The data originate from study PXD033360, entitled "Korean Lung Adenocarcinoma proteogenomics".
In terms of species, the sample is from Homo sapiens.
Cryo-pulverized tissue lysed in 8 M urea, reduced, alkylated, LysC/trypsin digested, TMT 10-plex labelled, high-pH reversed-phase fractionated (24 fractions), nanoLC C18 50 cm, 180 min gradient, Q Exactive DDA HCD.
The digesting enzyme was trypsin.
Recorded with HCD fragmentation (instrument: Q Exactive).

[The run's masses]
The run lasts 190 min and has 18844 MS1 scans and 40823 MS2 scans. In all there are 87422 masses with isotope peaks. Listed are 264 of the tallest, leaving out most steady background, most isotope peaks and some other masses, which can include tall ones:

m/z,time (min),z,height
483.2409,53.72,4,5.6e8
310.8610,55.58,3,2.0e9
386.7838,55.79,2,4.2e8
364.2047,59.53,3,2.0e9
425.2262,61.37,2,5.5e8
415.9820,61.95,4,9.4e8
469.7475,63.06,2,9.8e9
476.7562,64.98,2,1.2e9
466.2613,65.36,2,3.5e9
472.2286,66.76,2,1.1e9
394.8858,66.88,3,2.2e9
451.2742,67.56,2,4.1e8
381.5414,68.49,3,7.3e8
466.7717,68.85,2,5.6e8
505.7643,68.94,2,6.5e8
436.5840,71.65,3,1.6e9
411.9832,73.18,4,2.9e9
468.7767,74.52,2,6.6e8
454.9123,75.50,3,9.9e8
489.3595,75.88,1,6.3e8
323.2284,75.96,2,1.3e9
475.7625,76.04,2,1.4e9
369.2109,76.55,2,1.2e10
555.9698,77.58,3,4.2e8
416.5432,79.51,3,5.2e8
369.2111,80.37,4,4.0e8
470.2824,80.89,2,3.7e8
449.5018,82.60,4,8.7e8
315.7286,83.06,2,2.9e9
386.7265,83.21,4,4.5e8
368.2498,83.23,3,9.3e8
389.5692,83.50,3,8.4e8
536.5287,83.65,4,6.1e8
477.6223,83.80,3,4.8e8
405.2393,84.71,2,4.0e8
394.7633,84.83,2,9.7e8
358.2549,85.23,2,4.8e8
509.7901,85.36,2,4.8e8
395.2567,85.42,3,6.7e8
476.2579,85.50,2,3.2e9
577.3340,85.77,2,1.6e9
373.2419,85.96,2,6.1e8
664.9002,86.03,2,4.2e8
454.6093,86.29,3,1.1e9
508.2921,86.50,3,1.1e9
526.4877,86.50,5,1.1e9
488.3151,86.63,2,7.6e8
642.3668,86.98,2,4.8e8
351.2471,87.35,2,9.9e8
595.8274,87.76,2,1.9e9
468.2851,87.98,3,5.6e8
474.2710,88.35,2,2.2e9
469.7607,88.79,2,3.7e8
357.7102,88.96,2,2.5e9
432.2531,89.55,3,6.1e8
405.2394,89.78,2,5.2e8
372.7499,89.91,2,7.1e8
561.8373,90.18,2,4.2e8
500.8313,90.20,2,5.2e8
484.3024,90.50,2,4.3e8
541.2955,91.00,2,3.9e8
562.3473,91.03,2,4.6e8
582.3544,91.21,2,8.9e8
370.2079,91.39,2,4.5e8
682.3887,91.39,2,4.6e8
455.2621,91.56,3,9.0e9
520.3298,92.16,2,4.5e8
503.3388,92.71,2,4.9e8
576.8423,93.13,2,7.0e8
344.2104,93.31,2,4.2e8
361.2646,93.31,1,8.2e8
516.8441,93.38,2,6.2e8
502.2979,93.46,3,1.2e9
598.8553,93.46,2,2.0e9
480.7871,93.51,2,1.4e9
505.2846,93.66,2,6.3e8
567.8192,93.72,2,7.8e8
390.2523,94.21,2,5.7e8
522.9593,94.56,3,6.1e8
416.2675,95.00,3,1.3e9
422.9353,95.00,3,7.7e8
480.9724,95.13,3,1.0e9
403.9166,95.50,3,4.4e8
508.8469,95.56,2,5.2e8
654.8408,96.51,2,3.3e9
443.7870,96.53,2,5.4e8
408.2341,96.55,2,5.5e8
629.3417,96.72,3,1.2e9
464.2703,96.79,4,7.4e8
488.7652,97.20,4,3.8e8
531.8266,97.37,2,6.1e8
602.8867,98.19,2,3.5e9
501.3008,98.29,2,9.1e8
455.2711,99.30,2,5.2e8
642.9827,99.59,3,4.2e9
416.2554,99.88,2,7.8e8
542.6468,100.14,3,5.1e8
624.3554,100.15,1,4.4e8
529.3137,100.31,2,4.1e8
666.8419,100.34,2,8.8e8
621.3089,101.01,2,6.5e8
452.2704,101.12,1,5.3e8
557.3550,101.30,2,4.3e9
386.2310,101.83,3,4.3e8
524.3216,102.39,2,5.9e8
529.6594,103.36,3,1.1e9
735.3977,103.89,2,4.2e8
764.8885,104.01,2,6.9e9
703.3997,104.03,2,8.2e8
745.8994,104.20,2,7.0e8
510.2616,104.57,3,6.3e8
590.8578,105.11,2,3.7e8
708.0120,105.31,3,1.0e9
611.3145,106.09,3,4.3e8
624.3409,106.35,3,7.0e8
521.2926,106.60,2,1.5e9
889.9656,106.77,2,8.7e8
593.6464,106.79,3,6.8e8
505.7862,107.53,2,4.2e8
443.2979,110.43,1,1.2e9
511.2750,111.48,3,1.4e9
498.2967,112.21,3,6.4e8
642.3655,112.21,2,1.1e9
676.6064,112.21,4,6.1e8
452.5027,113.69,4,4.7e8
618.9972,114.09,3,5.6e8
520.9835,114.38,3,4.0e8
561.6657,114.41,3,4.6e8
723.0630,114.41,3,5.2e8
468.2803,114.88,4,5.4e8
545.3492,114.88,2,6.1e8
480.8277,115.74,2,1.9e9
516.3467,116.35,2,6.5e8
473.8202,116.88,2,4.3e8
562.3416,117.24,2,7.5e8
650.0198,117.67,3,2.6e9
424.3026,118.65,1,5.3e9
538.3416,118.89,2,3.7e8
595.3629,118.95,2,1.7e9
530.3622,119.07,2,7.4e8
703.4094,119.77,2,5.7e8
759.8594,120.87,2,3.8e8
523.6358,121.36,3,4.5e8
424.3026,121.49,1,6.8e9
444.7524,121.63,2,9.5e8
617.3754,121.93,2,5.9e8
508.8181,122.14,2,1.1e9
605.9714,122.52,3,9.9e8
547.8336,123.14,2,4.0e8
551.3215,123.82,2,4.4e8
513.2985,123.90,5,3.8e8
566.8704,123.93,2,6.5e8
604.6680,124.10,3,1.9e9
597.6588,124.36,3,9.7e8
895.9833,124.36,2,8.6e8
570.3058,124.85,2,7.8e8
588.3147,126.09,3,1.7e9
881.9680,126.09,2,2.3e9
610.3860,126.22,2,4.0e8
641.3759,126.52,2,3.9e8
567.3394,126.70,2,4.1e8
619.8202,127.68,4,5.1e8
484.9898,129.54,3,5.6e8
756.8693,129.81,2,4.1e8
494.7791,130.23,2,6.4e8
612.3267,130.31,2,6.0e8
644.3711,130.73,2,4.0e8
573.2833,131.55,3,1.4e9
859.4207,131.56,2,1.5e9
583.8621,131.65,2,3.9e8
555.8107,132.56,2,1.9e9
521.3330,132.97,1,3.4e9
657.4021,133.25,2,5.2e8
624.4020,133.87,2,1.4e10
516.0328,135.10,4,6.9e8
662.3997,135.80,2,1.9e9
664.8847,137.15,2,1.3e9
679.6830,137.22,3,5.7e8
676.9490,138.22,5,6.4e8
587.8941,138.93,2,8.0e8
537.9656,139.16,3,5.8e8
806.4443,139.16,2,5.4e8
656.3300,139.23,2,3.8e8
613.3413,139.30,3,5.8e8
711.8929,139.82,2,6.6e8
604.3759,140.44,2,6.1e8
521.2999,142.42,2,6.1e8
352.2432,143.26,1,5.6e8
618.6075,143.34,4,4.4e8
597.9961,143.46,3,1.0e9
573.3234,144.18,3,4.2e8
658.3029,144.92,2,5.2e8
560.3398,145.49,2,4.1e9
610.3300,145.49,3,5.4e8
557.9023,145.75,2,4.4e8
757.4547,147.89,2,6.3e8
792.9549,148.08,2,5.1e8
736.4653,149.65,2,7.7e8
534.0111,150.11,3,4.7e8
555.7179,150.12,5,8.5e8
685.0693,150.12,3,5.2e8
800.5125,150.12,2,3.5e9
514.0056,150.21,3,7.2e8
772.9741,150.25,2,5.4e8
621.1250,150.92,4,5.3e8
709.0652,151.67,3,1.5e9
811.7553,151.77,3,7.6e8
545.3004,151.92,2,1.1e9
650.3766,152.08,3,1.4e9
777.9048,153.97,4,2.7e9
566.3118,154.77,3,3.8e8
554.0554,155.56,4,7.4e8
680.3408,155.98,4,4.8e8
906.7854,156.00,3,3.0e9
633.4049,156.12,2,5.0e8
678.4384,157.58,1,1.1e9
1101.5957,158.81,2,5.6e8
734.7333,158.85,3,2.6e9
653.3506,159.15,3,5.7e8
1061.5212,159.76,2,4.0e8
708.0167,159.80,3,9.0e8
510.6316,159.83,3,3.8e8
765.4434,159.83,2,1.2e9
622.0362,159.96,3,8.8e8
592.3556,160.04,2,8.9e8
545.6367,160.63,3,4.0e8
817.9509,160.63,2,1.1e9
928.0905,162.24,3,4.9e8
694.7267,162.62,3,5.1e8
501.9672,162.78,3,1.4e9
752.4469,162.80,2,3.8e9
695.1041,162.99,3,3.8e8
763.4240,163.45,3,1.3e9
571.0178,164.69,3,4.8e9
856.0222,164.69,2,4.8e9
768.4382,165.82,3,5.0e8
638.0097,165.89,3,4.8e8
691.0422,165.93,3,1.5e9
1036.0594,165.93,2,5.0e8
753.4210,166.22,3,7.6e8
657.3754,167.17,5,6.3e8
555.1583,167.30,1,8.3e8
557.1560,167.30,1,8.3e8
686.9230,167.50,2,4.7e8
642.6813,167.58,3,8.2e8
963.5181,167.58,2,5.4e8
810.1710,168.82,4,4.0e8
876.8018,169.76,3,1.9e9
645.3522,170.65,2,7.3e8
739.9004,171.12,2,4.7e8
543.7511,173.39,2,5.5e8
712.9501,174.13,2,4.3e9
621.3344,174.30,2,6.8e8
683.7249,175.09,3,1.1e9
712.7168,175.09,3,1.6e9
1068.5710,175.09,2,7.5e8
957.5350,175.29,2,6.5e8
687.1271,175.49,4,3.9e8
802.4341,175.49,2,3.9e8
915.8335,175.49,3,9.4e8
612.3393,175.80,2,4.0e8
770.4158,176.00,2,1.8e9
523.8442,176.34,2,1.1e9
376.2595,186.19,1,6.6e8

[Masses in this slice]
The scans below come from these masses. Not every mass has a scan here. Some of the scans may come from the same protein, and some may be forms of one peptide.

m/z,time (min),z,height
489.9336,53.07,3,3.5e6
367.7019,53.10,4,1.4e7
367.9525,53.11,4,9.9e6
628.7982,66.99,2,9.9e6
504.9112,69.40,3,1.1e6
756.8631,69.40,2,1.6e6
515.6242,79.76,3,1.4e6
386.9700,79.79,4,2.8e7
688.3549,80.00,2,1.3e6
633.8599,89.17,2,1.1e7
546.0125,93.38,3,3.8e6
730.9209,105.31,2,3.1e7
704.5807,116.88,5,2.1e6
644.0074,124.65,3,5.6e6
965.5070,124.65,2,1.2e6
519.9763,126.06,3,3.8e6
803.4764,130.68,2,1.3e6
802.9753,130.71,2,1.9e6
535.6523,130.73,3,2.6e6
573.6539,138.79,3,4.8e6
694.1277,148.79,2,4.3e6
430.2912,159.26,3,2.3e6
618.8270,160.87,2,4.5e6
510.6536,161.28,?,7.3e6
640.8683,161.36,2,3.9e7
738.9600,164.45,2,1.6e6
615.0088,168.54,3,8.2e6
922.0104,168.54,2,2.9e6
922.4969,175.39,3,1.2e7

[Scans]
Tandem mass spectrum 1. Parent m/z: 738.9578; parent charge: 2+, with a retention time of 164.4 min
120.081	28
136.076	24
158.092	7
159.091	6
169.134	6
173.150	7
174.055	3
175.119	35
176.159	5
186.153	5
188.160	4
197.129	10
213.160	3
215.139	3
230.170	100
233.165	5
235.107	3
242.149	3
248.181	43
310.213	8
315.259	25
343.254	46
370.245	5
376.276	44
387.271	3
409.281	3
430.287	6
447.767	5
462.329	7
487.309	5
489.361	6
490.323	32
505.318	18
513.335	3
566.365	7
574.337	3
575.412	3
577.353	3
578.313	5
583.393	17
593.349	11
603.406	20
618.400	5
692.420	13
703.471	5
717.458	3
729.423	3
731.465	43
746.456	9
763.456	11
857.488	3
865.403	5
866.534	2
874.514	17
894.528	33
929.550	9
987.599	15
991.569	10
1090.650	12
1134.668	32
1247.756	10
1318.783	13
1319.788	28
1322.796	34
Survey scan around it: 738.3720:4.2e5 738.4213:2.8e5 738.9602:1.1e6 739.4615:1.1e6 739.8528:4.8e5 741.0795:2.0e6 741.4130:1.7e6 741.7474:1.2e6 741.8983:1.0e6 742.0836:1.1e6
Sequences that fit: {"[+229.1629]-LFIQYPVLVR": "almost certain"}
Fragment ions: immonium F = 120.081 | immonium Y = 136.076 | y1-NH3 = 158.092 | PV-CO internal = 169.134 | y1 = 175.119 | PV internal = 197.129 | VL internal = 213.160 | whole tag = 230.170 | IQ internal = 242.149 | PVL internal = 310.213 | a1 = 315.259 | b1 = 343.254 | y3-NH3 = 370.245 | y3 = 387.271 | PVLV internal = 409.281 | a2 = 462.329 | b2 = 490.323 | y5-NH3 = 566.365 | a3 = 575.412 | y5 = 583.393 | b3 = 603.406 | a4 = 703.471 | y6-NH3 = 729.423 | b4 = 731.465 | y6 = 746.456 | y7-NH3 = 857.488 | a5 = 866.534 | y7 = 874.514 | b5 = 894.528 | y8 = 987.599 | b7 = 1090.650 | y9 = 1134.668

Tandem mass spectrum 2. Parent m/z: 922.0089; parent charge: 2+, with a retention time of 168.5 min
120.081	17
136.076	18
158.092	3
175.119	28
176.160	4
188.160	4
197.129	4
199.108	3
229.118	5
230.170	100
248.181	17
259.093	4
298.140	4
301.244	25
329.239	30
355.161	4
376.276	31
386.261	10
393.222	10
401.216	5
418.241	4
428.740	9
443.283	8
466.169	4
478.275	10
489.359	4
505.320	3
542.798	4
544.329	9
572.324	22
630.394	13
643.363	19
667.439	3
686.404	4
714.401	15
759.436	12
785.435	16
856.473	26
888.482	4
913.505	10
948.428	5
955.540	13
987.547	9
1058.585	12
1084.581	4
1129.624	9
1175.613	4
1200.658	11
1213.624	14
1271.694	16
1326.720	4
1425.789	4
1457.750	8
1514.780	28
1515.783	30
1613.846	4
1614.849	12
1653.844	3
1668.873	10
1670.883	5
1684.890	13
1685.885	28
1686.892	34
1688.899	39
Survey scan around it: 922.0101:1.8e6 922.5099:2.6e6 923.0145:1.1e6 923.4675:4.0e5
Sequences that fit: {"[+229.1629]-VGGEAAAAVEELVSGVR": "almost certain"}
Fragment ions: y1-NH3 = 158.092 | y1 = 175.119 | VE internal = 229.118 | whole tag = 230.170 | EE internal = 259.093 | a1 = 301.244 | b1 = 329.239 | b2 = 386.261 | y4-NH3 = 401.216 | y4 = 418.241 | b3 = 443.283 | a4 = 544.329 | b4 = 572.324 | y6 = 630.394 | b5 = 643.363 | a6 = 686.404 | b6 = 714.401 | y7 = 759.436 | b7 = 785.435 | b8 = 856.473 | y8 = 888.482 | prec-NH3^2+ = 913.505 | b9 = 955.540 | y9 = 987.547 | y10 = 1058.585 | b10 = 1084.581 | y11 = 1129.624 | y12 = 1200.658 | b11 = 1213.624 | y13 = 1271.694 | b12 = 1326.720 | b13 = 1425.789 | y15 = 1457.750 | y16 = 1514.780 | y16 iso1 = 1515.783

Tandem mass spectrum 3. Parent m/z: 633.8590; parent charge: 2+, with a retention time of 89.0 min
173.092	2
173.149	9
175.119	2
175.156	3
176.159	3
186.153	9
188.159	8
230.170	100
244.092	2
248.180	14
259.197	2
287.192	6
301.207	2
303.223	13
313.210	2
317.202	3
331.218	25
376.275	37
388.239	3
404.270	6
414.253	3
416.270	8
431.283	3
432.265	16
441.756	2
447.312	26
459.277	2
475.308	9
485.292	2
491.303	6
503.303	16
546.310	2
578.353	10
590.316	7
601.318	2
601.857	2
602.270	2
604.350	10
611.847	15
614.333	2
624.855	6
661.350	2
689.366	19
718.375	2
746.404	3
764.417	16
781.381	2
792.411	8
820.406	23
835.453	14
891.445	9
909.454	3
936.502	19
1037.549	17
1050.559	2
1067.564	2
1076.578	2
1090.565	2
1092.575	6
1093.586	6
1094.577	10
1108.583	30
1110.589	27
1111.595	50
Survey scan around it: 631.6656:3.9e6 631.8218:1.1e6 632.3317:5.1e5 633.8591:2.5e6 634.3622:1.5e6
Sequences that fit: {"[+229.1629]-TTAEGMAK[+229.1629]": "almost certain"}
Fragment ions: TA internal = 173.092 | whole tag = 230.170 | a1 = 303.223 | b1 = 331.218 | y1 = 376.275 | a2 = 404.270 | b2-H2O = 414.253 | b2 = 432.265 | y2 = 447.312 | a3 = 475.308 | b3-H2O = 485.292 | b3 = 503.303 | y3 = 578.353 | b4-H2O = 614.333 | prec-H2O^2+ = 624.855 | b5 = 689.366 | y5-H2O = 746.404 | y5 = 764.417 | a6 = 792.411 | b6 = 820.406 | y6 = 835.453 | b7 = 891.445 | y7 = 936.502

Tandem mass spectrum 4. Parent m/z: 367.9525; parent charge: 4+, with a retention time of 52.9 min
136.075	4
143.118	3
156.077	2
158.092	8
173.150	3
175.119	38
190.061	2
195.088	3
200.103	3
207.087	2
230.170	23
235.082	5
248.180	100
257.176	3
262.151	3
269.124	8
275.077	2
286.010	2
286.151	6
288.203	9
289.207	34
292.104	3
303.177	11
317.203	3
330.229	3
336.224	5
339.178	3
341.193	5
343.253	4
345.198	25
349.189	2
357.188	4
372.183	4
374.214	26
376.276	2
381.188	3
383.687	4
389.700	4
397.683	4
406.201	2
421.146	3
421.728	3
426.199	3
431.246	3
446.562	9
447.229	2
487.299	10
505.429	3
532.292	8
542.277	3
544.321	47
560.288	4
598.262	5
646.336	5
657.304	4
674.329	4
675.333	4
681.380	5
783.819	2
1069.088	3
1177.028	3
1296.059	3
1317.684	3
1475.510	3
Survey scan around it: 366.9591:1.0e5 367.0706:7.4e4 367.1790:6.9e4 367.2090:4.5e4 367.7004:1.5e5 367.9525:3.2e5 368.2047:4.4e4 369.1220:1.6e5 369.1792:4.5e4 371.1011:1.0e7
Sequences that fit: {"[+229.1629]-LSNENHGIAQR picked at isotope +1": "almost certain"}
Fragment ions: y1-NH3 = 158.092 | y1 = 175.119 | whole tag = 230.170 | y2-NH3 = 286.151 | y2 = 303.177 | y6^2+ = 341.193 | b1 = 343.253 | y3-NH3 = 357.188 | y3 = 374.214 | y7-NH3^2+ = 389.700 | y4 = 487.299 | y6 = 681.380

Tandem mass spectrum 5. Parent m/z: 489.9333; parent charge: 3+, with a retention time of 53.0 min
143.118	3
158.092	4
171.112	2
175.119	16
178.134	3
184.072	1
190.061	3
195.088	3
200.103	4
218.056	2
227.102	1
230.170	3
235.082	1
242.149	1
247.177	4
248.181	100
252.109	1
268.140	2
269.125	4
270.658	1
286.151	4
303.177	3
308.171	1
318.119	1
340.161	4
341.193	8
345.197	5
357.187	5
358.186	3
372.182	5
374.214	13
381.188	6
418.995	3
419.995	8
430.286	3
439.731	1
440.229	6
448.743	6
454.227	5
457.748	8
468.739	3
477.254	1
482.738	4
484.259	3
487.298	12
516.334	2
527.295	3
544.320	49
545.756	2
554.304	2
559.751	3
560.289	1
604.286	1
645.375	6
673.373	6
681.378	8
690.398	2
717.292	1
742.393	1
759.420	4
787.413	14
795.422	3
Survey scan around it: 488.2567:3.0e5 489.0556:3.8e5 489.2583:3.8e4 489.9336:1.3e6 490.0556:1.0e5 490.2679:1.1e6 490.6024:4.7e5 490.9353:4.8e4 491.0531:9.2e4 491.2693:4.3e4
Sequences that fit: {"[+229.1629]-LSNENHGIAQR": "almost certain"}
Fragment ions: GI-CO internal = 143.118 | y1-NH3 = 158.092 | GI internal = 171.112 | y1 = 175.119 | HG internal = 195.088 | AQ internal = 200.103 | whole tag = 230.170 | GIA internal = 242.149 | NH internal = 252.109 | y2-NH3 = 286.151 | y2 = 303.177 | HGI internal = 308.171 | y6^2+ = 341.193 | y3-NH3 = 357.187 | y3 = 374.214 | b2 = 430.286 | b6-NH3^2+ = 454.227 | b7-NH3^2+ = 482.738 | prec-NH3^3+ = 484.259 | y4 = 487.298 | a3 = 516.334 | a4 = 645.375 | b4 = 673.373 | y6 = 681.378 | a5 = 759.420 | b5 = 787.413 | y7 = 795.422

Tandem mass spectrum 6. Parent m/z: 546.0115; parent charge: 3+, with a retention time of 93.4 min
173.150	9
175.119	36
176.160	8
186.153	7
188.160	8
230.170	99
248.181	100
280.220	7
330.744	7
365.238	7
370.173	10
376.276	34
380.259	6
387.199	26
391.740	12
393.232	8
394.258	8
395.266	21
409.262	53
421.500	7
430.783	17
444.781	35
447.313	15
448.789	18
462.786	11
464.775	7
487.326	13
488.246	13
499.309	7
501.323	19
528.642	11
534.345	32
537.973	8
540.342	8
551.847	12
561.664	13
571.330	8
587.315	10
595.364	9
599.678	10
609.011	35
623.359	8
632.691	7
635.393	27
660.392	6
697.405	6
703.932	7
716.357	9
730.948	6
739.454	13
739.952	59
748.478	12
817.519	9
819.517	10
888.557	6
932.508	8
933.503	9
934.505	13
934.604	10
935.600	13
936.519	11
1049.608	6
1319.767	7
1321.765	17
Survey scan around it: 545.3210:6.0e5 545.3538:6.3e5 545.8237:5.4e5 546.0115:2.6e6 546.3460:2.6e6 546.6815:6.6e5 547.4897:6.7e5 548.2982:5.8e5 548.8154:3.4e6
Sequences that fit: {"[+229.1629]-K[+229.1629]TEALTSAK[+229.1629]": "almost certain"}
Fragment ions: whole tag = 230.170 | y1 = 376.276 | b3^2+ = 409.262 | b4^2+ = 444.781 | y2 = 447.313 | b5^2+ = 501.323 | y3 = 534.345 | prec-NH3^3+ = 540.342 | b6^2+ = 551.847 | b7^2+ = 595.364 | y4 = 635.393 | y5 = 748.478 | b3 = 817.519 | y6 = 819.517 | b4 = 888.557 | y8 = 1049.608

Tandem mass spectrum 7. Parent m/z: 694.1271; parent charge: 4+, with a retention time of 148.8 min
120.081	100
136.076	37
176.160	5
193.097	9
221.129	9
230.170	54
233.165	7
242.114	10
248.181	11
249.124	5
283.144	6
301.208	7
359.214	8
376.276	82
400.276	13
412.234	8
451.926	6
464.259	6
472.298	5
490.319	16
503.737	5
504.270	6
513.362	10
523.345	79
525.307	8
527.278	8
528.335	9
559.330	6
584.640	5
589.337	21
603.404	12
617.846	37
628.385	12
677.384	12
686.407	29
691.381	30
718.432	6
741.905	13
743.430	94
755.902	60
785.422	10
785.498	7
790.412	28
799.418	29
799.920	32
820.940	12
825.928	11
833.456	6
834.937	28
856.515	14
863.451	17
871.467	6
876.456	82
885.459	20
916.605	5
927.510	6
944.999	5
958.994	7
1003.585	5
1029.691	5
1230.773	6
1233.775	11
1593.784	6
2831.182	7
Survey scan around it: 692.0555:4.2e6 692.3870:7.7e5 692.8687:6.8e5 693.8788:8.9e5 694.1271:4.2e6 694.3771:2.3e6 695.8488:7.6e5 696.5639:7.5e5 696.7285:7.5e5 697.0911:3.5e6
Sequences that fit: {"[+229.1629]-AVQHREVQGFESATFLGYFK[+229.1629] picked at isotope +1": "almost certain"}
Fragment ions: immonium F = 120.081 | immonium Y = 136.076 | TF-CO internal = 221.129 | whole tag = 230.170 | TF internal = 249.124 | b1 = 301.208 | y1 = 376.276 | b2 = 400.276 | b9^3+ = 412.234 | b11^3+ = 504.270 | y2 = 523.345 | b7^2+ = 525.307 | b3 = 528.335 | b8^2+ = 589.337 | b9^2+ = 617.846 | y3 = 686.407 | b10^2+ = 691.381 | y4 = 743.430 | b11^2+ = 755.902 | b12-H2O^2+ = 790.412 | b12^2+ = 799.418 | b12^2+ iso1 = 799.920 | b13-H2O^2+ = 825.928 | b13^2+ = 834.937 | y5 = 856.515 | b14-H2O^2+ = 876.456 | b14^2+ = 885.459 | b15^2+ = 958.994 | y6 = 1003.585

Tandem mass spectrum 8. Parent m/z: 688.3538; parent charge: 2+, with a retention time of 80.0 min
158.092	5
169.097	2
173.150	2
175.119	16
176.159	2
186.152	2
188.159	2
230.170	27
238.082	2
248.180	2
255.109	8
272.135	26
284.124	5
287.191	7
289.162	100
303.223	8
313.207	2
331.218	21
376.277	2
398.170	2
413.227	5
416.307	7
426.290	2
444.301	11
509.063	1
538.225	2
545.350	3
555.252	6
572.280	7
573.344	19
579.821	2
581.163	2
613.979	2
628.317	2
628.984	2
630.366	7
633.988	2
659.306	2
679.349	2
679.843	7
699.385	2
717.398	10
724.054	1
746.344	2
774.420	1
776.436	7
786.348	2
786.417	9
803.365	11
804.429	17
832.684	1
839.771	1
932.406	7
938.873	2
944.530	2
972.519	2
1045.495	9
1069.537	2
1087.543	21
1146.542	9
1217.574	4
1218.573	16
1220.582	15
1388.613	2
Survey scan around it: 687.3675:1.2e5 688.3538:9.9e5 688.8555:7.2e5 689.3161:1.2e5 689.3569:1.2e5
Sequences that fit: {"[+229.1629]-TIEGSSPADNR": "almost certain"}
Fragment ions: y1-NH3 = 158.092 | PA internal = 169.097 | y1 = 175.119 | whole tag = 230.170 | y2-NH3 = 272.135 | PAD internal = 284.124 | y2 = 289.162 | a1 = 303.223 | b1 = 331.218 | PADN internal = 398.170 | a2 = 416.307 | b2-H2O = 426.290 | b2 = 444.301 | a3 = 545.350 | y5-NH3 = 555.252 | y5 = 572.280 | b3 = 573.344 | b4 = 630.366 | y6 = 659.306 | prec-H2O^2+ = 679.349 | prec-NH3^2+ = 679.843 | b5-H2O = 699.385 | b5 = 717.398 | y7 = 746.344 | a6 = 776.436 | b6-H2O = 786.417 | y8 = 803.365 | b6 = 804.429 | y9 = 932.406 | a8 = 944.530 | b8 = 972.519 | y10 = 1045.495 | b9-H2O = 1069.537 | b9 = 1087.543

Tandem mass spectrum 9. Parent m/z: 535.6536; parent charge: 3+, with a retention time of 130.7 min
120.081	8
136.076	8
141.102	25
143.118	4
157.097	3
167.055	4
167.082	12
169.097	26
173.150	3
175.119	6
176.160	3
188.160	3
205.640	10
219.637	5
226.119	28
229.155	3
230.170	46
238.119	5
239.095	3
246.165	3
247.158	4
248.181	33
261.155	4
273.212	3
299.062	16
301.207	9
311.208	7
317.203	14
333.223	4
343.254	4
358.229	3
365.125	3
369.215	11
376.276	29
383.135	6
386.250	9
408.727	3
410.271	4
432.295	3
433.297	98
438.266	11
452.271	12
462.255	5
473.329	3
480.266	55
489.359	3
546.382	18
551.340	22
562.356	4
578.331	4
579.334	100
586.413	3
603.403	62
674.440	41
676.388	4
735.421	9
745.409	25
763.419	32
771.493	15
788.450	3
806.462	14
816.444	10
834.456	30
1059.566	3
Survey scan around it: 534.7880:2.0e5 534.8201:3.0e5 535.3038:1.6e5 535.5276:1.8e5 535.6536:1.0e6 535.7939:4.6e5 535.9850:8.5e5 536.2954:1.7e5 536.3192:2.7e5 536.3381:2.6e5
Sequences that fit: {"[+229.1629]-SYVPSAPAGLGK[+229.1629]": "almost certain"}
Fragment ions: immonium Y = 136.076 | AP-CO internal = 141.102 | AP internal = 169.097 | PAG internal = 226.119 | whole tag = 230.170 | b1 = 317.203 | y1 = 376.276 | y6^2+ = 386.250 | y2 = 433.297 | a2 = 452.271 | b2-H2O = 462.255 | b2 = 480.266 | y3 = 546.382 | a3 = 551.340 | b3 = 579.334 | y4 = 603.403 | y5 = 674.440 | b4 = 676.388 | a5 = 735.421 | b5-H2O = 745.409 | b5 = 763.419 | y6 = 771.493 | a6 = 806.462 | b6-H2O = 816.444 | b6 = 834.456 | b9 = 1059.566

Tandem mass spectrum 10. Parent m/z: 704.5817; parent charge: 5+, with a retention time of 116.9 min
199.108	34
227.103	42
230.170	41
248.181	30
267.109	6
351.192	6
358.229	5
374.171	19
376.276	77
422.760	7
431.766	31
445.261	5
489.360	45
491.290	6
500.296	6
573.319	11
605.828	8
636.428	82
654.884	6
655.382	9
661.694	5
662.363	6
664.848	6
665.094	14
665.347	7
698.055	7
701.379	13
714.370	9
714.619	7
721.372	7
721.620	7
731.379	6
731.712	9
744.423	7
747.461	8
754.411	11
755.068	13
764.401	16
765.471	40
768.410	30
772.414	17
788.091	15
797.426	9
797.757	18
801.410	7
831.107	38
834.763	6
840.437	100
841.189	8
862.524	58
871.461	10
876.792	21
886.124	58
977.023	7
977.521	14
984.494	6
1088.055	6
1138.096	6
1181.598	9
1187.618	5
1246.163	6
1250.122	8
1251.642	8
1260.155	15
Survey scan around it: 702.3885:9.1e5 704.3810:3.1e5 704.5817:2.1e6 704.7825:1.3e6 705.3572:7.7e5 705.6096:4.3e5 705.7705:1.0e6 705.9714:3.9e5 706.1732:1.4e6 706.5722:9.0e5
Sequences that fit: {"[+229.1629]-GASQAGAPQGRVPEARPNSMVVEHPEFLK[+229.1629] picked at isotope +1": "almost certain"}
Fragment ions: PE-CO internal = 199.108 | PE internal = 227.103 | whole tag = 230.170 | EH internal = 267.109 | b2 = 358.229 | PEF internal = 374.171 | y1 = 376.276 | y5-H2O^2+ = 422.760 | y5^2+ = 431.766 | b3 = 445.261 | y2 = 489.360 | y6-H2O^2+ = 491.290 | y6^2+ = 500.296 | b4 = 573.319 | b11^2+ = 605.828 | y3 = 636.428 | y9-H2O^2+ = 654.884 | y9-H2O^2+ iso1 = 655.382 | y15^3+ = 661.694 | b6 = 701.379 | b20^3+ = 731.379 | b20^3+ iso1 = 731.712 | a7 = 744.423 | y4-H2O = 747.461 | b7-H2O = 754.411 | b21^3+ = 764.401 | y4 = 765.471 | b14^2+ = 768.410 | b7 = 772.414 | b22^3+ = 797.426 | b22^3+ iso1 = 797.757 | b23^3+ = 840.437 | y5 = 862.524 | b24^3+ = 886.124 | b20-NH3^2+ = 1088.055 | b23-NH3^2+ = 1251.642 | b23^2+ = 1260.155

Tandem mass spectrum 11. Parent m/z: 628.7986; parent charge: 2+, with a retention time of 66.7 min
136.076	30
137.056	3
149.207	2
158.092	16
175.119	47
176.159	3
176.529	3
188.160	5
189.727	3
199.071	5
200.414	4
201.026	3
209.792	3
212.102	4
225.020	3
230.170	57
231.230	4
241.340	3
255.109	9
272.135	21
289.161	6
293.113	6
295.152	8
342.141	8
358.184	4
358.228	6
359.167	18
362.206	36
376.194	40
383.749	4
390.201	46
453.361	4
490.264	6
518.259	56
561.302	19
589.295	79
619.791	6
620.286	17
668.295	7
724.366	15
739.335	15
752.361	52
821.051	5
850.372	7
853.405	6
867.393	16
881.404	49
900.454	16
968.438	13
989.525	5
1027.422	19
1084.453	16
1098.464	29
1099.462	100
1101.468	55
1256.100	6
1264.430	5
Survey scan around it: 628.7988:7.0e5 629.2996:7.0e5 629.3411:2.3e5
Sequences that fit: {"[+229.1629]-C[+57.0215]QAYESNR": "almost certain"}
Fragment ions: immonium Y = 136.076 | y1-NH3 = 158.092 | y1 = 175.119 | whole tag = 230.170 | y2-NH3 = 272.135 | y2 = 289.161 | YE internal = 293.113 | y3-H2O = 358.184 | y3-NH3 = 359.167 | a1 = 362.206 | y3 = 376.194 | b1 = 390.201 | a2 = 490.264 | b2 = 518.259 | a3 = 561.302 | b3 = 589.295 | prec-H2O^2+ = 619.791 | prec-NH3^2+ = 620.286 | y5 = 668.295 | a4 = 724.366 | y6 = 739.335 | b4 = 752.361 | y7-NH3 = 850.372 | a5 = 853.405 | y7 = 867.393 | b5 = 881.404 | b6 = 968.438

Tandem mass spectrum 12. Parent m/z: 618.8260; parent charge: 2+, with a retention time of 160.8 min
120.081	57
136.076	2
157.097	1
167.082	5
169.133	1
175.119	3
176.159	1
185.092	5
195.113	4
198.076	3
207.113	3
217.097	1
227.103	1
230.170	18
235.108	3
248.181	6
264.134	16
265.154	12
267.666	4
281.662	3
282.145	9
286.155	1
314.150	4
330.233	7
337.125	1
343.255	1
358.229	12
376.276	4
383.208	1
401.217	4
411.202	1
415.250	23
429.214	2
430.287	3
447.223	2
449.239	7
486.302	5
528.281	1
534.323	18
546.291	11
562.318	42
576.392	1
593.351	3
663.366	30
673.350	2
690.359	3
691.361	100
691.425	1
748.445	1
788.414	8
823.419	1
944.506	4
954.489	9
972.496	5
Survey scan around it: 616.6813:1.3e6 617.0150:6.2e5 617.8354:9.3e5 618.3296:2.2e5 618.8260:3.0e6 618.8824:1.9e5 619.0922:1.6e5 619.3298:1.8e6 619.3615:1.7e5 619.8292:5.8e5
Sequences that fit: {"[+229.1629]-QGFEPPSFV": "almost certain"}
Fragment ions: immonium F = 120.081 | PS-CO internal = 157.097 | PS-H2O internal = 167.082 | PS internal = 185.092 | PP internal = 195.113 | SF-CO internal = 207.113 | SF-H2O internal = 217.097 | EP internal = 227.103 | whole tag = 230.170 | SF internal = 235.108 | PPS-H2O internal = 264.134 | y2 = 265.154 | PPS internal = 282.145 | a1 = 330.233 | b1 = 358.229 | b2 = 415.250 | PPSF internal = 429.214 | y4 = 449.239 | y5-H2O = 528.281 | a3 = 534.323 | y5 = 546.291 | b3 = 562.318 | a4 = 663.366 | b4-H2O = 673.350 | b4 = 691.361 | b5 = 788.414 | a7 = 944.506 | b7-H2O = 954.489 | b7 = 972.496

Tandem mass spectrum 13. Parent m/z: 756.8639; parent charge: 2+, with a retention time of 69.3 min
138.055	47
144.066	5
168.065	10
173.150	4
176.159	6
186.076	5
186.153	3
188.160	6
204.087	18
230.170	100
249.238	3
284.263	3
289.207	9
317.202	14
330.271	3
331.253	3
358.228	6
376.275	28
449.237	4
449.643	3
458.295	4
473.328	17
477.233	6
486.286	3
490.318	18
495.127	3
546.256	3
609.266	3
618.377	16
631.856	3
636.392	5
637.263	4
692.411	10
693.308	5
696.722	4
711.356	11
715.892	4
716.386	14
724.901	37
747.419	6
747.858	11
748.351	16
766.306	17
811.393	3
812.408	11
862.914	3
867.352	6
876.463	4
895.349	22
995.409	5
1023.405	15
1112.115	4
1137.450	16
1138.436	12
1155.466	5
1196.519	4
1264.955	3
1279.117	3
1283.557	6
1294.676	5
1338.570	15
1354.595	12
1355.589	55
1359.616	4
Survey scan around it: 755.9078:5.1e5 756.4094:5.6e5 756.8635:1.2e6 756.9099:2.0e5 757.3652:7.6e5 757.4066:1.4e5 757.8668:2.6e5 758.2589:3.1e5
Sequences that fit: {"[+229.1629]-SC[+57.0215]C[+57.0215]EEQNK[+229.1629]": "almost certain"}
Fragment ions: whole tag = 230.170 | a1 = 289.207 | b1 = 317.202 | y1 = 376.275 | a2 = 449.237 | b2 = 477.233 | y2 = 490.318 | a3 = 609.266 | y3 = 618.377 | b3 = 637.263 | y4 = 747.419 | prec-H2O^2+ = 747.858 | prec-NH3^2+ = 748.351 | b4 = 766.306 | a5 = 867.352 | y5 = 876.463 | b5 = 895.349 | a6 = 995.409 | b6 = 1023.405 | b7 = 1137.450 | y7 = 1196.519

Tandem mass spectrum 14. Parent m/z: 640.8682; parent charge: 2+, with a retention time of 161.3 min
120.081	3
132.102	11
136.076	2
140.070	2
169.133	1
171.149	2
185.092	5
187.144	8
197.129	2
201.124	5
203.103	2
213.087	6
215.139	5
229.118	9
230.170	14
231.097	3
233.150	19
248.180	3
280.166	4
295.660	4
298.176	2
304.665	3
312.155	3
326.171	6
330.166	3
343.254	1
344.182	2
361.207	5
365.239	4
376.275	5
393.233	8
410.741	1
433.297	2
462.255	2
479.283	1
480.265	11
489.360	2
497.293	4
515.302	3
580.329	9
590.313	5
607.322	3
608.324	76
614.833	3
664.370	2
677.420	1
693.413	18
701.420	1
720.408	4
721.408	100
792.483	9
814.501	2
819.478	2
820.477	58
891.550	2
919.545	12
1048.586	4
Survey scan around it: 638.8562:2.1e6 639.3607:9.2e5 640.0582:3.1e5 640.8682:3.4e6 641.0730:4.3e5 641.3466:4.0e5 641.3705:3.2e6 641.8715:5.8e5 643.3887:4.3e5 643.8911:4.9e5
Sequences that fit: {"[+229.1629]-YSQLVVETI": "almost certain"}
Fragment ions: y1 = 132.102 | immonium Y = 136.076 | VE-CO internal = 201.124 | ET-CO internal = 203.103 | ET-H2O internal = 213.087 | y2-H2O = 215.139 | VE internal = 229.118 | whole tag = 230.170 | ET internal = 231.097 | y2 = 233.150 | VET-H2O internal = 312.155 | VET internal = 330.166 | y3-H2O = 344.182 | a1 = 365.239 | b1 = 393.233 | b2-H2O = 462.255 | b2 = 480.265 | a3 = 580.329 | b3-H2O = 590.313 | b3 = 608.324 | a4 = 693.413 | b4 = 721.408 | a5 = 792.483 | b5 = 820.477 | a6 = 891.550 | b6 = 919.545 | b7 = 1048.586

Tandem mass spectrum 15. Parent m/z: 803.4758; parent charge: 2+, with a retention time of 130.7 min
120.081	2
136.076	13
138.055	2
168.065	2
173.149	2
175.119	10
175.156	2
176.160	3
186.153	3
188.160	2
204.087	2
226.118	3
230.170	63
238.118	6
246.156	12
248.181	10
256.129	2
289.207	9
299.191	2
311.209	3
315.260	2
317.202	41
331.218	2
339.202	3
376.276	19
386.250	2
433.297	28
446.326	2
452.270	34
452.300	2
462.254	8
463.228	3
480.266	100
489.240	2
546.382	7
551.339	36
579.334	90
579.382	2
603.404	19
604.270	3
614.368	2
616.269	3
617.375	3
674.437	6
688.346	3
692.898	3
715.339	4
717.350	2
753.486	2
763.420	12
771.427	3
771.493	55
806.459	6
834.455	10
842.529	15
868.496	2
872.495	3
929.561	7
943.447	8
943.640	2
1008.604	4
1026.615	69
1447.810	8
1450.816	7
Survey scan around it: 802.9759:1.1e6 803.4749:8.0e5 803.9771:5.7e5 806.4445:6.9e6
Sequences that fit: {"[+229.1629]-SYVPSAPAGLGK[+229.1629] picked at isotope +1": "almost certain"}
Fragment ions: immonium Y = 136.076 | PAG internal = 226.118 | whole tag = 230.170 | PSA-H2O internal = 238.118 | PSA internal = 256.129 | a1 = 289.207 | b1 = 317.202 | PAGL internal = 339.202 | y1 = 376.276 | y6^2+ = 386.250 | y2 = 433.297 | a2 = 452.270 | b2-H2O = 462.254 | b2 = 480.266 | y3 = 546.382 | a3 = 551.339 | b3 = 579.334 | y4 = 603.404 | y5 = 674.437 | b5 = 763.420 | y6 = 771.493 | a6 = 806.459 | b6 = 834.455 | y7 = 842.529 | y8 = 929.561 | y9-H2O = 1008.604 | y9 = 1026.615

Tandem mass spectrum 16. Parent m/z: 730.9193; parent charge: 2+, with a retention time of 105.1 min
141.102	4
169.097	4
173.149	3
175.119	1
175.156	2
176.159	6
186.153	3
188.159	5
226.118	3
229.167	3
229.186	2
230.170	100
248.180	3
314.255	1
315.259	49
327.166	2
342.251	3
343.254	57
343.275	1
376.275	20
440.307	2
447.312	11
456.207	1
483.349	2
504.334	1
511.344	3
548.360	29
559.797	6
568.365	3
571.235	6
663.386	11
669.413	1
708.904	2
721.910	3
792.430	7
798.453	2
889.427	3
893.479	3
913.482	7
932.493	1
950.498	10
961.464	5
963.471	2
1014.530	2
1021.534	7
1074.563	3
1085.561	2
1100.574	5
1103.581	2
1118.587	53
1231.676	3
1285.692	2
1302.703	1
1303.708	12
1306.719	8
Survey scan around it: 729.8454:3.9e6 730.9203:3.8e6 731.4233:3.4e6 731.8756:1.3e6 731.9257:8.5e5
Sequences that fit: {"[+229.1629]-LPAGTEDTAK[+229.1629]": "almost certain"}
Fragment ions: PA-CO internal = 141.102 | PA internal = 169.097 | PAG internal = 226.118 | whole tag = 230.170 | a1 = 315.259 | PAGT internal = 327.166 | b1 = 343.254 | y1 = 376.275 | b2 = 440.307 | y2 = 447.312 | PAGTE internal = 456.207 | a3 = 483.349 | b3 = 511.344 | y3 = 548.360 | y9^2+ = 559.797 | b4 = 568.365 | PAGTED internal = 571.235 | y4 = 663.386 | b5 = 669.413 | prec-H2O^2+ = 721.910 | y5 = 792.430 | b6 = 798.453 | y6 = 893.479 | b7 = 913.482 | y7-H2O = 932.493 | y7 = 950.498 | b8 = 1014.530 | y8 = 1021.534 | b9 = 1085.561 | y9-H2O = 1100.574 | y9 = 1118.587

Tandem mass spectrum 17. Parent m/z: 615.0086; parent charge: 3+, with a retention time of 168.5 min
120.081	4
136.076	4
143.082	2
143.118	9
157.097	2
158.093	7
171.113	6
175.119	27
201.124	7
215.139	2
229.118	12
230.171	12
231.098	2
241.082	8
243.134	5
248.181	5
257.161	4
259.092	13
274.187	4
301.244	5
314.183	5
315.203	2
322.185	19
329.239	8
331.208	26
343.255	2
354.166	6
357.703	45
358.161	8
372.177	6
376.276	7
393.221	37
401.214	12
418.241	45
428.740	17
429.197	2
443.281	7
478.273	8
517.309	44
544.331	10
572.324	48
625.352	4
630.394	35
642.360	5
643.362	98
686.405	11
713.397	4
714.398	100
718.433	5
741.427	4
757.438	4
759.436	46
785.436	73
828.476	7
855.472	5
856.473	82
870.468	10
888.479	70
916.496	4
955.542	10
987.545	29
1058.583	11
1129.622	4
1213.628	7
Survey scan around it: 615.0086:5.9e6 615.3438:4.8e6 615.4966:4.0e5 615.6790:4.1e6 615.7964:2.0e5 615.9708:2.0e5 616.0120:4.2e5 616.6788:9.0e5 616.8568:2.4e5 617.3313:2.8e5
The same neutral mass as scan 2, in a different charge state and at about the same time. Shared peaks include that scan's y1, y4, y6, y7, y8, y9, y10 and y11.
Sequences that fit: {"[+229.1629]-VGGEAAAAVEELVSGVR": "almost certain"}
Fragment ions: AA internal = 143.082 | AV-CO internal = 143.118 | GV internal = 157.097 | y1-NH3 = 158.093 | AV internal = 171.113 | y1 = 175.119 | VE-CO internal = 201.124 | EL-CO internal = 215.139 | VE internal = 229.118 | whole tag = 230.171 | EE-CO internal = 231.098 | EE-H2O internal = 241.082 | EL internal = 243.134 | y2-NH3 = 257.161 | EE internal = 259.092 | y2 = 274.187 | a1 = 301.244 | y3-NH3 = 314.183 | b1 = 329.239 | y3 = 331.208 | EEL-H2O internal = 354.166 | VEE internal = 358.161 | EEL internal = 372.177 | y4-NH3 = 401.214 | y4 = 418.241 | AVEE internal = 429.197 | b3 = 443.281 | y5 = 517.309 | a4 = 544.331 | b4 = 572.324 | b5-H2O = 625.352 | y6 = 630.394 | b5 = 643.362 | a6 = 686.405 | b6 = 714.398 | y7-H2O = 741.427 | a7 = 757.438 | y7 = 759.436 | b7 = 785.436 | a8 = 828.476 | b8 = 856.473 | y8-H2O = 870.468 | y8 = 888.479 | b9 = 955.542 | y9 = 987.545 | y10 = 1058.583 | y11 = 1129.622 | b11 = 1213.628

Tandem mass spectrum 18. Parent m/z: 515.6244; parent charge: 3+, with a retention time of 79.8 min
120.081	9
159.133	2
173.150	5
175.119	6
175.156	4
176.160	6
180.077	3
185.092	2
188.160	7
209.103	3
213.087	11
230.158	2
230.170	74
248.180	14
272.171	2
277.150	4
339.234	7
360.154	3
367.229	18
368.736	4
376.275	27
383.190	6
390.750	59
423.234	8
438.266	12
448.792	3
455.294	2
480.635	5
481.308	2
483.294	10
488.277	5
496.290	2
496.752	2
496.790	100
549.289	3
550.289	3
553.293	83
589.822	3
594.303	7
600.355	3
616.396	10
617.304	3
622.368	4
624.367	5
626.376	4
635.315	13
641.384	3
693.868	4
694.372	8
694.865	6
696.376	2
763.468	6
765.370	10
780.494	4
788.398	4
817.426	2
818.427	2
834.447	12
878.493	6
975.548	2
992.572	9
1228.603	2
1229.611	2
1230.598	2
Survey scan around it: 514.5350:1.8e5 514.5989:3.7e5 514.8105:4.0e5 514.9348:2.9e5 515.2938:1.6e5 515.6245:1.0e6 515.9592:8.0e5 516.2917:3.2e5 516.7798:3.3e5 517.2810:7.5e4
Sequences that fit: {"[+229.1629]-HADPDFTRK[+229.1629]": "almost certain"}
Fragment ions: immonium F = 120.081 | DP-CO internal = 185.092 | DP internal = 213.087 | whole tag = 230.170 | b3^2+ = 277.150 | a1 = 339.234 | PDF internal = 360.154 | b1 = 367.229 | y1 = 376.275 | b5^2+ = 383.190 | y4^2+ = 390.750 | b2 = 438.266 | y6-NH3^2+ = 488.277 | y6^2+ = 496.790 | b3 = 553.293 | y8^2+ = 589.822 | y3-NH3 = 616.396 | PDFTR internal = 617.304 | y4-NH3 = 763.468 | b5 = 765.370 | y4 = 780.494 | y5-NH3 = 878.493 | y6-NH3 = 975.548 | y6 = 992.572

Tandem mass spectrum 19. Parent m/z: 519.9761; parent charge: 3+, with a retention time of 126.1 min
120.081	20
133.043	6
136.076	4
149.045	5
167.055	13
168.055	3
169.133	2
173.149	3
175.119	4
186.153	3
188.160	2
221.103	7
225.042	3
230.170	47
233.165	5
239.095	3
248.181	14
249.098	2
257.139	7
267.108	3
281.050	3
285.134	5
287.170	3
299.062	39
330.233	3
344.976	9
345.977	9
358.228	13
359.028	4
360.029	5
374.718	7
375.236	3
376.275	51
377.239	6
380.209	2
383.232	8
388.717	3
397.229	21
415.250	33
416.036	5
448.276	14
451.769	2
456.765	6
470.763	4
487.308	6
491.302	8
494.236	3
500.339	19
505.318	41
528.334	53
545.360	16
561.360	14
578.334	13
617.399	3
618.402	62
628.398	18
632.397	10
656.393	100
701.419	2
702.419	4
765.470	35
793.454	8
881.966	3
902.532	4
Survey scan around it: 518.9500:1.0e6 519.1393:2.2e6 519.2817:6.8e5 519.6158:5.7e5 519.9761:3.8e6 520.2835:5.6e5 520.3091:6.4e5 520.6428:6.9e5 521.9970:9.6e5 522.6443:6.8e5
Sequences that fit: {"[+229.1629]-QGLQHFLEK[+229.1629]": "almost certain"}
Fragment ions: immonium F = 120.081 | whole tag = 230.170 | HF-CO internal = 257.139 | HF internal = 285.134 | a1 = 330.233 | b1 = 358.228 | y1 = 376.275 | b5-NH3^2+ = 388.717 | b5^2+ = 397.229 | b2 = 415.250 | y5^2+ = 451.769 | b6^2+ = 470.763 | y2-H2O = 487.308 | a3 = 500.339 | y2 = 505.318 | b3 = 528.334 | y3 = 618.402 | a4 = 628.398 | b4 = 656.393 | y4 = 765.470 | b5 = 793.454 | y5 = 902.532

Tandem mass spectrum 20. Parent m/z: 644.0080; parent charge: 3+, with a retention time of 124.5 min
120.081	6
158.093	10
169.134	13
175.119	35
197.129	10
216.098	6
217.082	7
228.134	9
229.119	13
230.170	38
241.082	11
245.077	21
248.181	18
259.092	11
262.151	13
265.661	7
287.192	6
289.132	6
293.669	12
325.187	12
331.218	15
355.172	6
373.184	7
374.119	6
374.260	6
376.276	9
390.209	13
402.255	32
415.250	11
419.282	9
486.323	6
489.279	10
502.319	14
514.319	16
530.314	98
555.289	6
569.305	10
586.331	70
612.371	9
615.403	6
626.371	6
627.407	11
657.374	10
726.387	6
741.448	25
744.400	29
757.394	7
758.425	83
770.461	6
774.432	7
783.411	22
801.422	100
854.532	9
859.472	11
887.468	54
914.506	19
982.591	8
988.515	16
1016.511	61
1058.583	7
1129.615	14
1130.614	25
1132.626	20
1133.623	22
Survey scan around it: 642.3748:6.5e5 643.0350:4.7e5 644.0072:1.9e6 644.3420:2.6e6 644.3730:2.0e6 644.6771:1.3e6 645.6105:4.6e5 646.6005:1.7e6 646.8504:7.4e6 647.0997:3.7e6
Sequences that fit: {"[+229.1629]-TAQLDEELGGTPVQSR": "almost certain"}
Fragment ions: y1-NH3 = 158.093 | PV-CO internal = 169.134 | y1 = 175.119 | PV internal = 197.129 | QS internal = 216.098 | DE-CO internal = 217.082 | VQ internal = 228.134 | LD internal = 229.119 | whole tag = 230.170 | EE-H2O internal = 241.082 | DE internal = 245.077 | EE internal = 259.092 | y2 = 262.151 | y5^2+ = 293.669 | PVQ internal = 325.187 | b1 = 331.218 | y3-NH3 = 373.184 | DEE internal = 374.119 | a2 = 374.260 | y3 = 390.209 | b2 = 402.255 | y4 = 489.279 | a3 = 502.319 | b3 = 530.314 | y5-NH3 = 569.305 | y5 = 586.331 | b4-NH3 = 626.371 | y7-H2O = 726.387 | y7 = 744.400 | b5 = 758.425 | y8-H2O = 783.411 | y8 = 801.422 | a6 = 859.472 | b6 = 887.468 | y9 = 914.506 | a7 = 988.515 | b7 = 1016.511

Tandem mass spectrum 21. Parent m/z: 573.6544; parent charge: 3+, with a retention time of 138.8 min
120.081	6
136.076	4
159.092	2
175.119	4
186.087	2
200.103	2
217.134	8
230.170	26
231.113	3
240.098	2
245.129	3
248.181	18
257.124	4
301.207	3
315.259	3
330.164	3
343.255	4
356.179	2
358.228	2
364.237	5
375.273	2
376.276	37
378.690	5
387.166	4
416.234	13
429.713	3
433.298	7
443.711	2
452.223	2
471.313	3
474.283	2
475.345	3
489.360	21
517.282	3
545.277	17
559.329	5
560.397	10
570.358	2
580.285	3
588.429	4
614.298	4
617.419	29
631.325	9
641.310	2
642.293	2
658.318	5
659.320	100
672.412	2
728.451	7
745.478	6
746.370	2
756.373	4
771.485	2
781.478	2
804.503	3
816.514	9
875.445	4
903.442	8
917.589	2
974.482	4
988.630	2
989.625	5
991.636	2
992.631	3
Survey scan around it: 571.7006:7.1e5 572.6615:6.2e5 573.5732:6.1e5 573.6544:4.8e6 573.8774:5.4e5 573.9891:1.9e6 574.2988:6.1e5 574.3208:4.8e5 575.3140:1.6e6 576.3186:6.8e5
Sequences that fit: {"[+229.1629]-ADENPFAQGALK[+229.1629]": "almost certain"}
Fragment ions: immonium F = 120.081 | QG internal = 186.087 | AQ internal = 200.103 | PF-CO internal = 217.134 | whole tag = 230.170 | PF internal = 245.129 | AQG internal = 257.124 | b1 = 301.207 | y1 = 376.276 | b2 = 416.234 | y2 = 489.360 | a3 = 517.282 | b3 = 545.277 | y3 = 560.397 | y4 = 617.419 | a4 = 631.325 | b4-H2O = 641.310 | b4-NH3 = 642.293 | b4 = 659.320 | y5-NH3 = 728.451 | y5 = 745.478 | b5 = 756.373 | y6 = 816.514 | a6 = 875.445 | b6 = 903.442 | b7 = 974.482

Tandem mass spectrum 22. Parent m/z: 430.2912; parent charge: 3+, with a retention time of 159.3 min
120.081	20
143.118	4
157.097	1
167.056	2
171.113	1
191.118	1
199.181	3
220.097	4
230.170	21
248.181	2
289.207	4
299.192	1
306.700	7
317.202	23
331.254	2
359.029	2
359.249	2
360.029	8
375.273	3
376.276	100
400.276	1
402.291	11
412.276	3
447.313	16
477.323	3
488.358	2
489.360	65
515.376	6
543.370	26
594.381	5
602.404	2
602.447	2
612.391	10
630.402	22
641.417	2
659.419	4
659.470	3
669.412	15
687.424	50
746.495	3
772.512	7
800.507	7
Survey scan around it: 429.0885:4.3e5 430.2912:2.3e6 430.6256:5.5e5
Sequences that fit: {"[+229.1629]-SLLSGLLK[+229.1629]": "almost certain"}
Fragment ions: GL-CO internal = 143.118 | GL internal = 171.113 | whole tag = 230.170 | a1 = 289.207 | b1 = 317.202 | y1-NH3 = 359.249 | y1 = 376.276 | a2 = 402.291 | b2-H2O = 412.276 | y2 = 489.360 | a3 = 515.376 | b3 = 543.370 | a4 = 602.404 | y3 = 602.447 | b4-H2O = 612.391 | b4 = 630.402 | y4 = 659.470 | b5-H2O = 669.412 | b5 = 687.424 | y5 = 746.495 | a6 = 772.512 | b6 = 800.507

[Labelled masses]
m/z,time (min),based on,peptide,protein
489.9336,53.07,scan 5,[+229.1629]-LSNENHGIAQR,ITIH2
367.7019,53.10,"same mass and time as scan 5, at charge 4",[+229.1629]-LSNENHGIAQR,ITIH2
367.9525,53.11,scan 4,[+229.1629]-LSNENHGIAQR picked at isotope +1,ITIH2
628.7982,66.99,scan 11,[+229.1629]-C[+57.0215]QAYESNR,AFM
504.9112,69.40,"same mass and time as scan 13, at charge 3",[+229.1629]-SC[+57.0215]C[+57.0215]EEQNK[+229.1629],AFM
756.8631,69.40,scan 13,[+229.1629]-SC[+57.0215]C[+57.0215]EEQNK[+229.1629],AFM
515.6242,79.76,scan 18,[+229.1629]-HADPDFTRK[+229.1629],ITIH2
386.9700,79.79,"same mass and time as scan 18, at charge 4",[+229.1629]-HADPDFTRK[+229.1629],ITIH2
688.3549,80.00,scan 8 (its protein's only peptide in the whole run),[+229.1629]-TIEGSSPADNR,MTMR6 (rests on one peptide)
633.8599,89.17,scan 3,[+229.1629]-TTAEGMAK[+229.1629],H1-10
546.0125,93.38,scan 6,[+229.1629]-K[+229.1629]TEALTSAK[+229.1629],GSN
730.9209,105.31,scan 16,[+229.1629]-LPAGTEDTAK[+229.1629],GSN
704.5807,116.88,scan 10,[+229.1629]-GASQAGAPQGRVPEARPNSMVVEHPEFLK[+229.1629] picked at isotope +1,GSN
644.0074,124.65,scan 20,[+229.1629]-TAQLDEELGGTPVQSR,GSN
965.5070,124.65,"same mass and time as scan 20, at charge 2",[+229.1629]-TAQLDEELGGTPVQSR,GSN
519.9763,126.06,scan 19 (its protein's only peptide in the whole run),[+229.1629]-QGLQHFLEK[+229.1629],SNX11 (rests on one peptide)
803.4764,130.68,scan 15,[+229.1629]-SYVPSAPAGLGK[+229.1629] picked at isotope +1,GRAMD4
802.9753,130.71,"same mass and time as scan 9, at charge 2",[+229.1629]-SYVPSAPAGLGK[+229.1629],GRAMD4
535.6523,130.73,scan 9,[+229.1629]-SYVPSAPAGLGK[+229.1629],GRAMD4
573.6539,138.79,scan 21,[+229.1629]-ADENPFAQGALK[+229.1629],GSN
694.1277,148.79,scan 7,[+229.1629]-AVQHREVQGFESATFLGYFK[+229.1629] picked at isotope +1,GSN
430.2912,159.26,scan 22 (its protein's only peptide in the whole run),[+229.1629]-SLLSGLLK[+229.1629],AKT1 (rests on one peptide)
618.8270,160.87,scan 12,[+229.1629]-QGFEPPSFV,GSN
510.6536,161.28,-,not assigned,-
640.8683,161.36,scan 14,[+229.1629]-YSQLVVETI,H1-10
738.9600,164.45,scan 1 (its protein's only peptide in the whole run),[+229.1629]-LFIQYPVLVR,DEPDC5 (rests on one peptide)
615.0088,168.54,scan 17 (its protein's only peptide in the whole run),[+229.1629]-VGGEAAAAVEELVSGVR,CDKN2AIPNL (rests on one peptide)
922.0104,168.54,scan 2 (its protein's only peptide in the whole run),[+229.1629]-VGGEAAAAVEELVSGVR,CDKN2AIPNL (rests on one peptide)
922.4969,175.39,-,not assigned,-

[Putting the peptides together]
- Scans 3 and 14: 2 peptides of Histone H1.10 (H1-10, Q92522). These scans cover residues 12-19 and 48-56 of its 213 residues.
- Scans 4, 5 and 18: 2 peptides of Inter-alpha-trypsin inhibitor heavy chain H2 (ITIH2, P19823). These scans cover residues 465-475 and 574-582 of its 946 residues.
- Scans 6, 7, 10, 12, 16, 20 and 21: 7 peptides of Gelsolin (GSN, P06396). These scans cover residues 33-61, 143-162, 280-289, 316-327, 510-525, 720-728 and 749-757 of its 782 residues.
- Scans 11 and 13: 2 peptides of Afamin (AFM, P43652). These scans cover residues 148-155 and 191-198 of its 599 residues.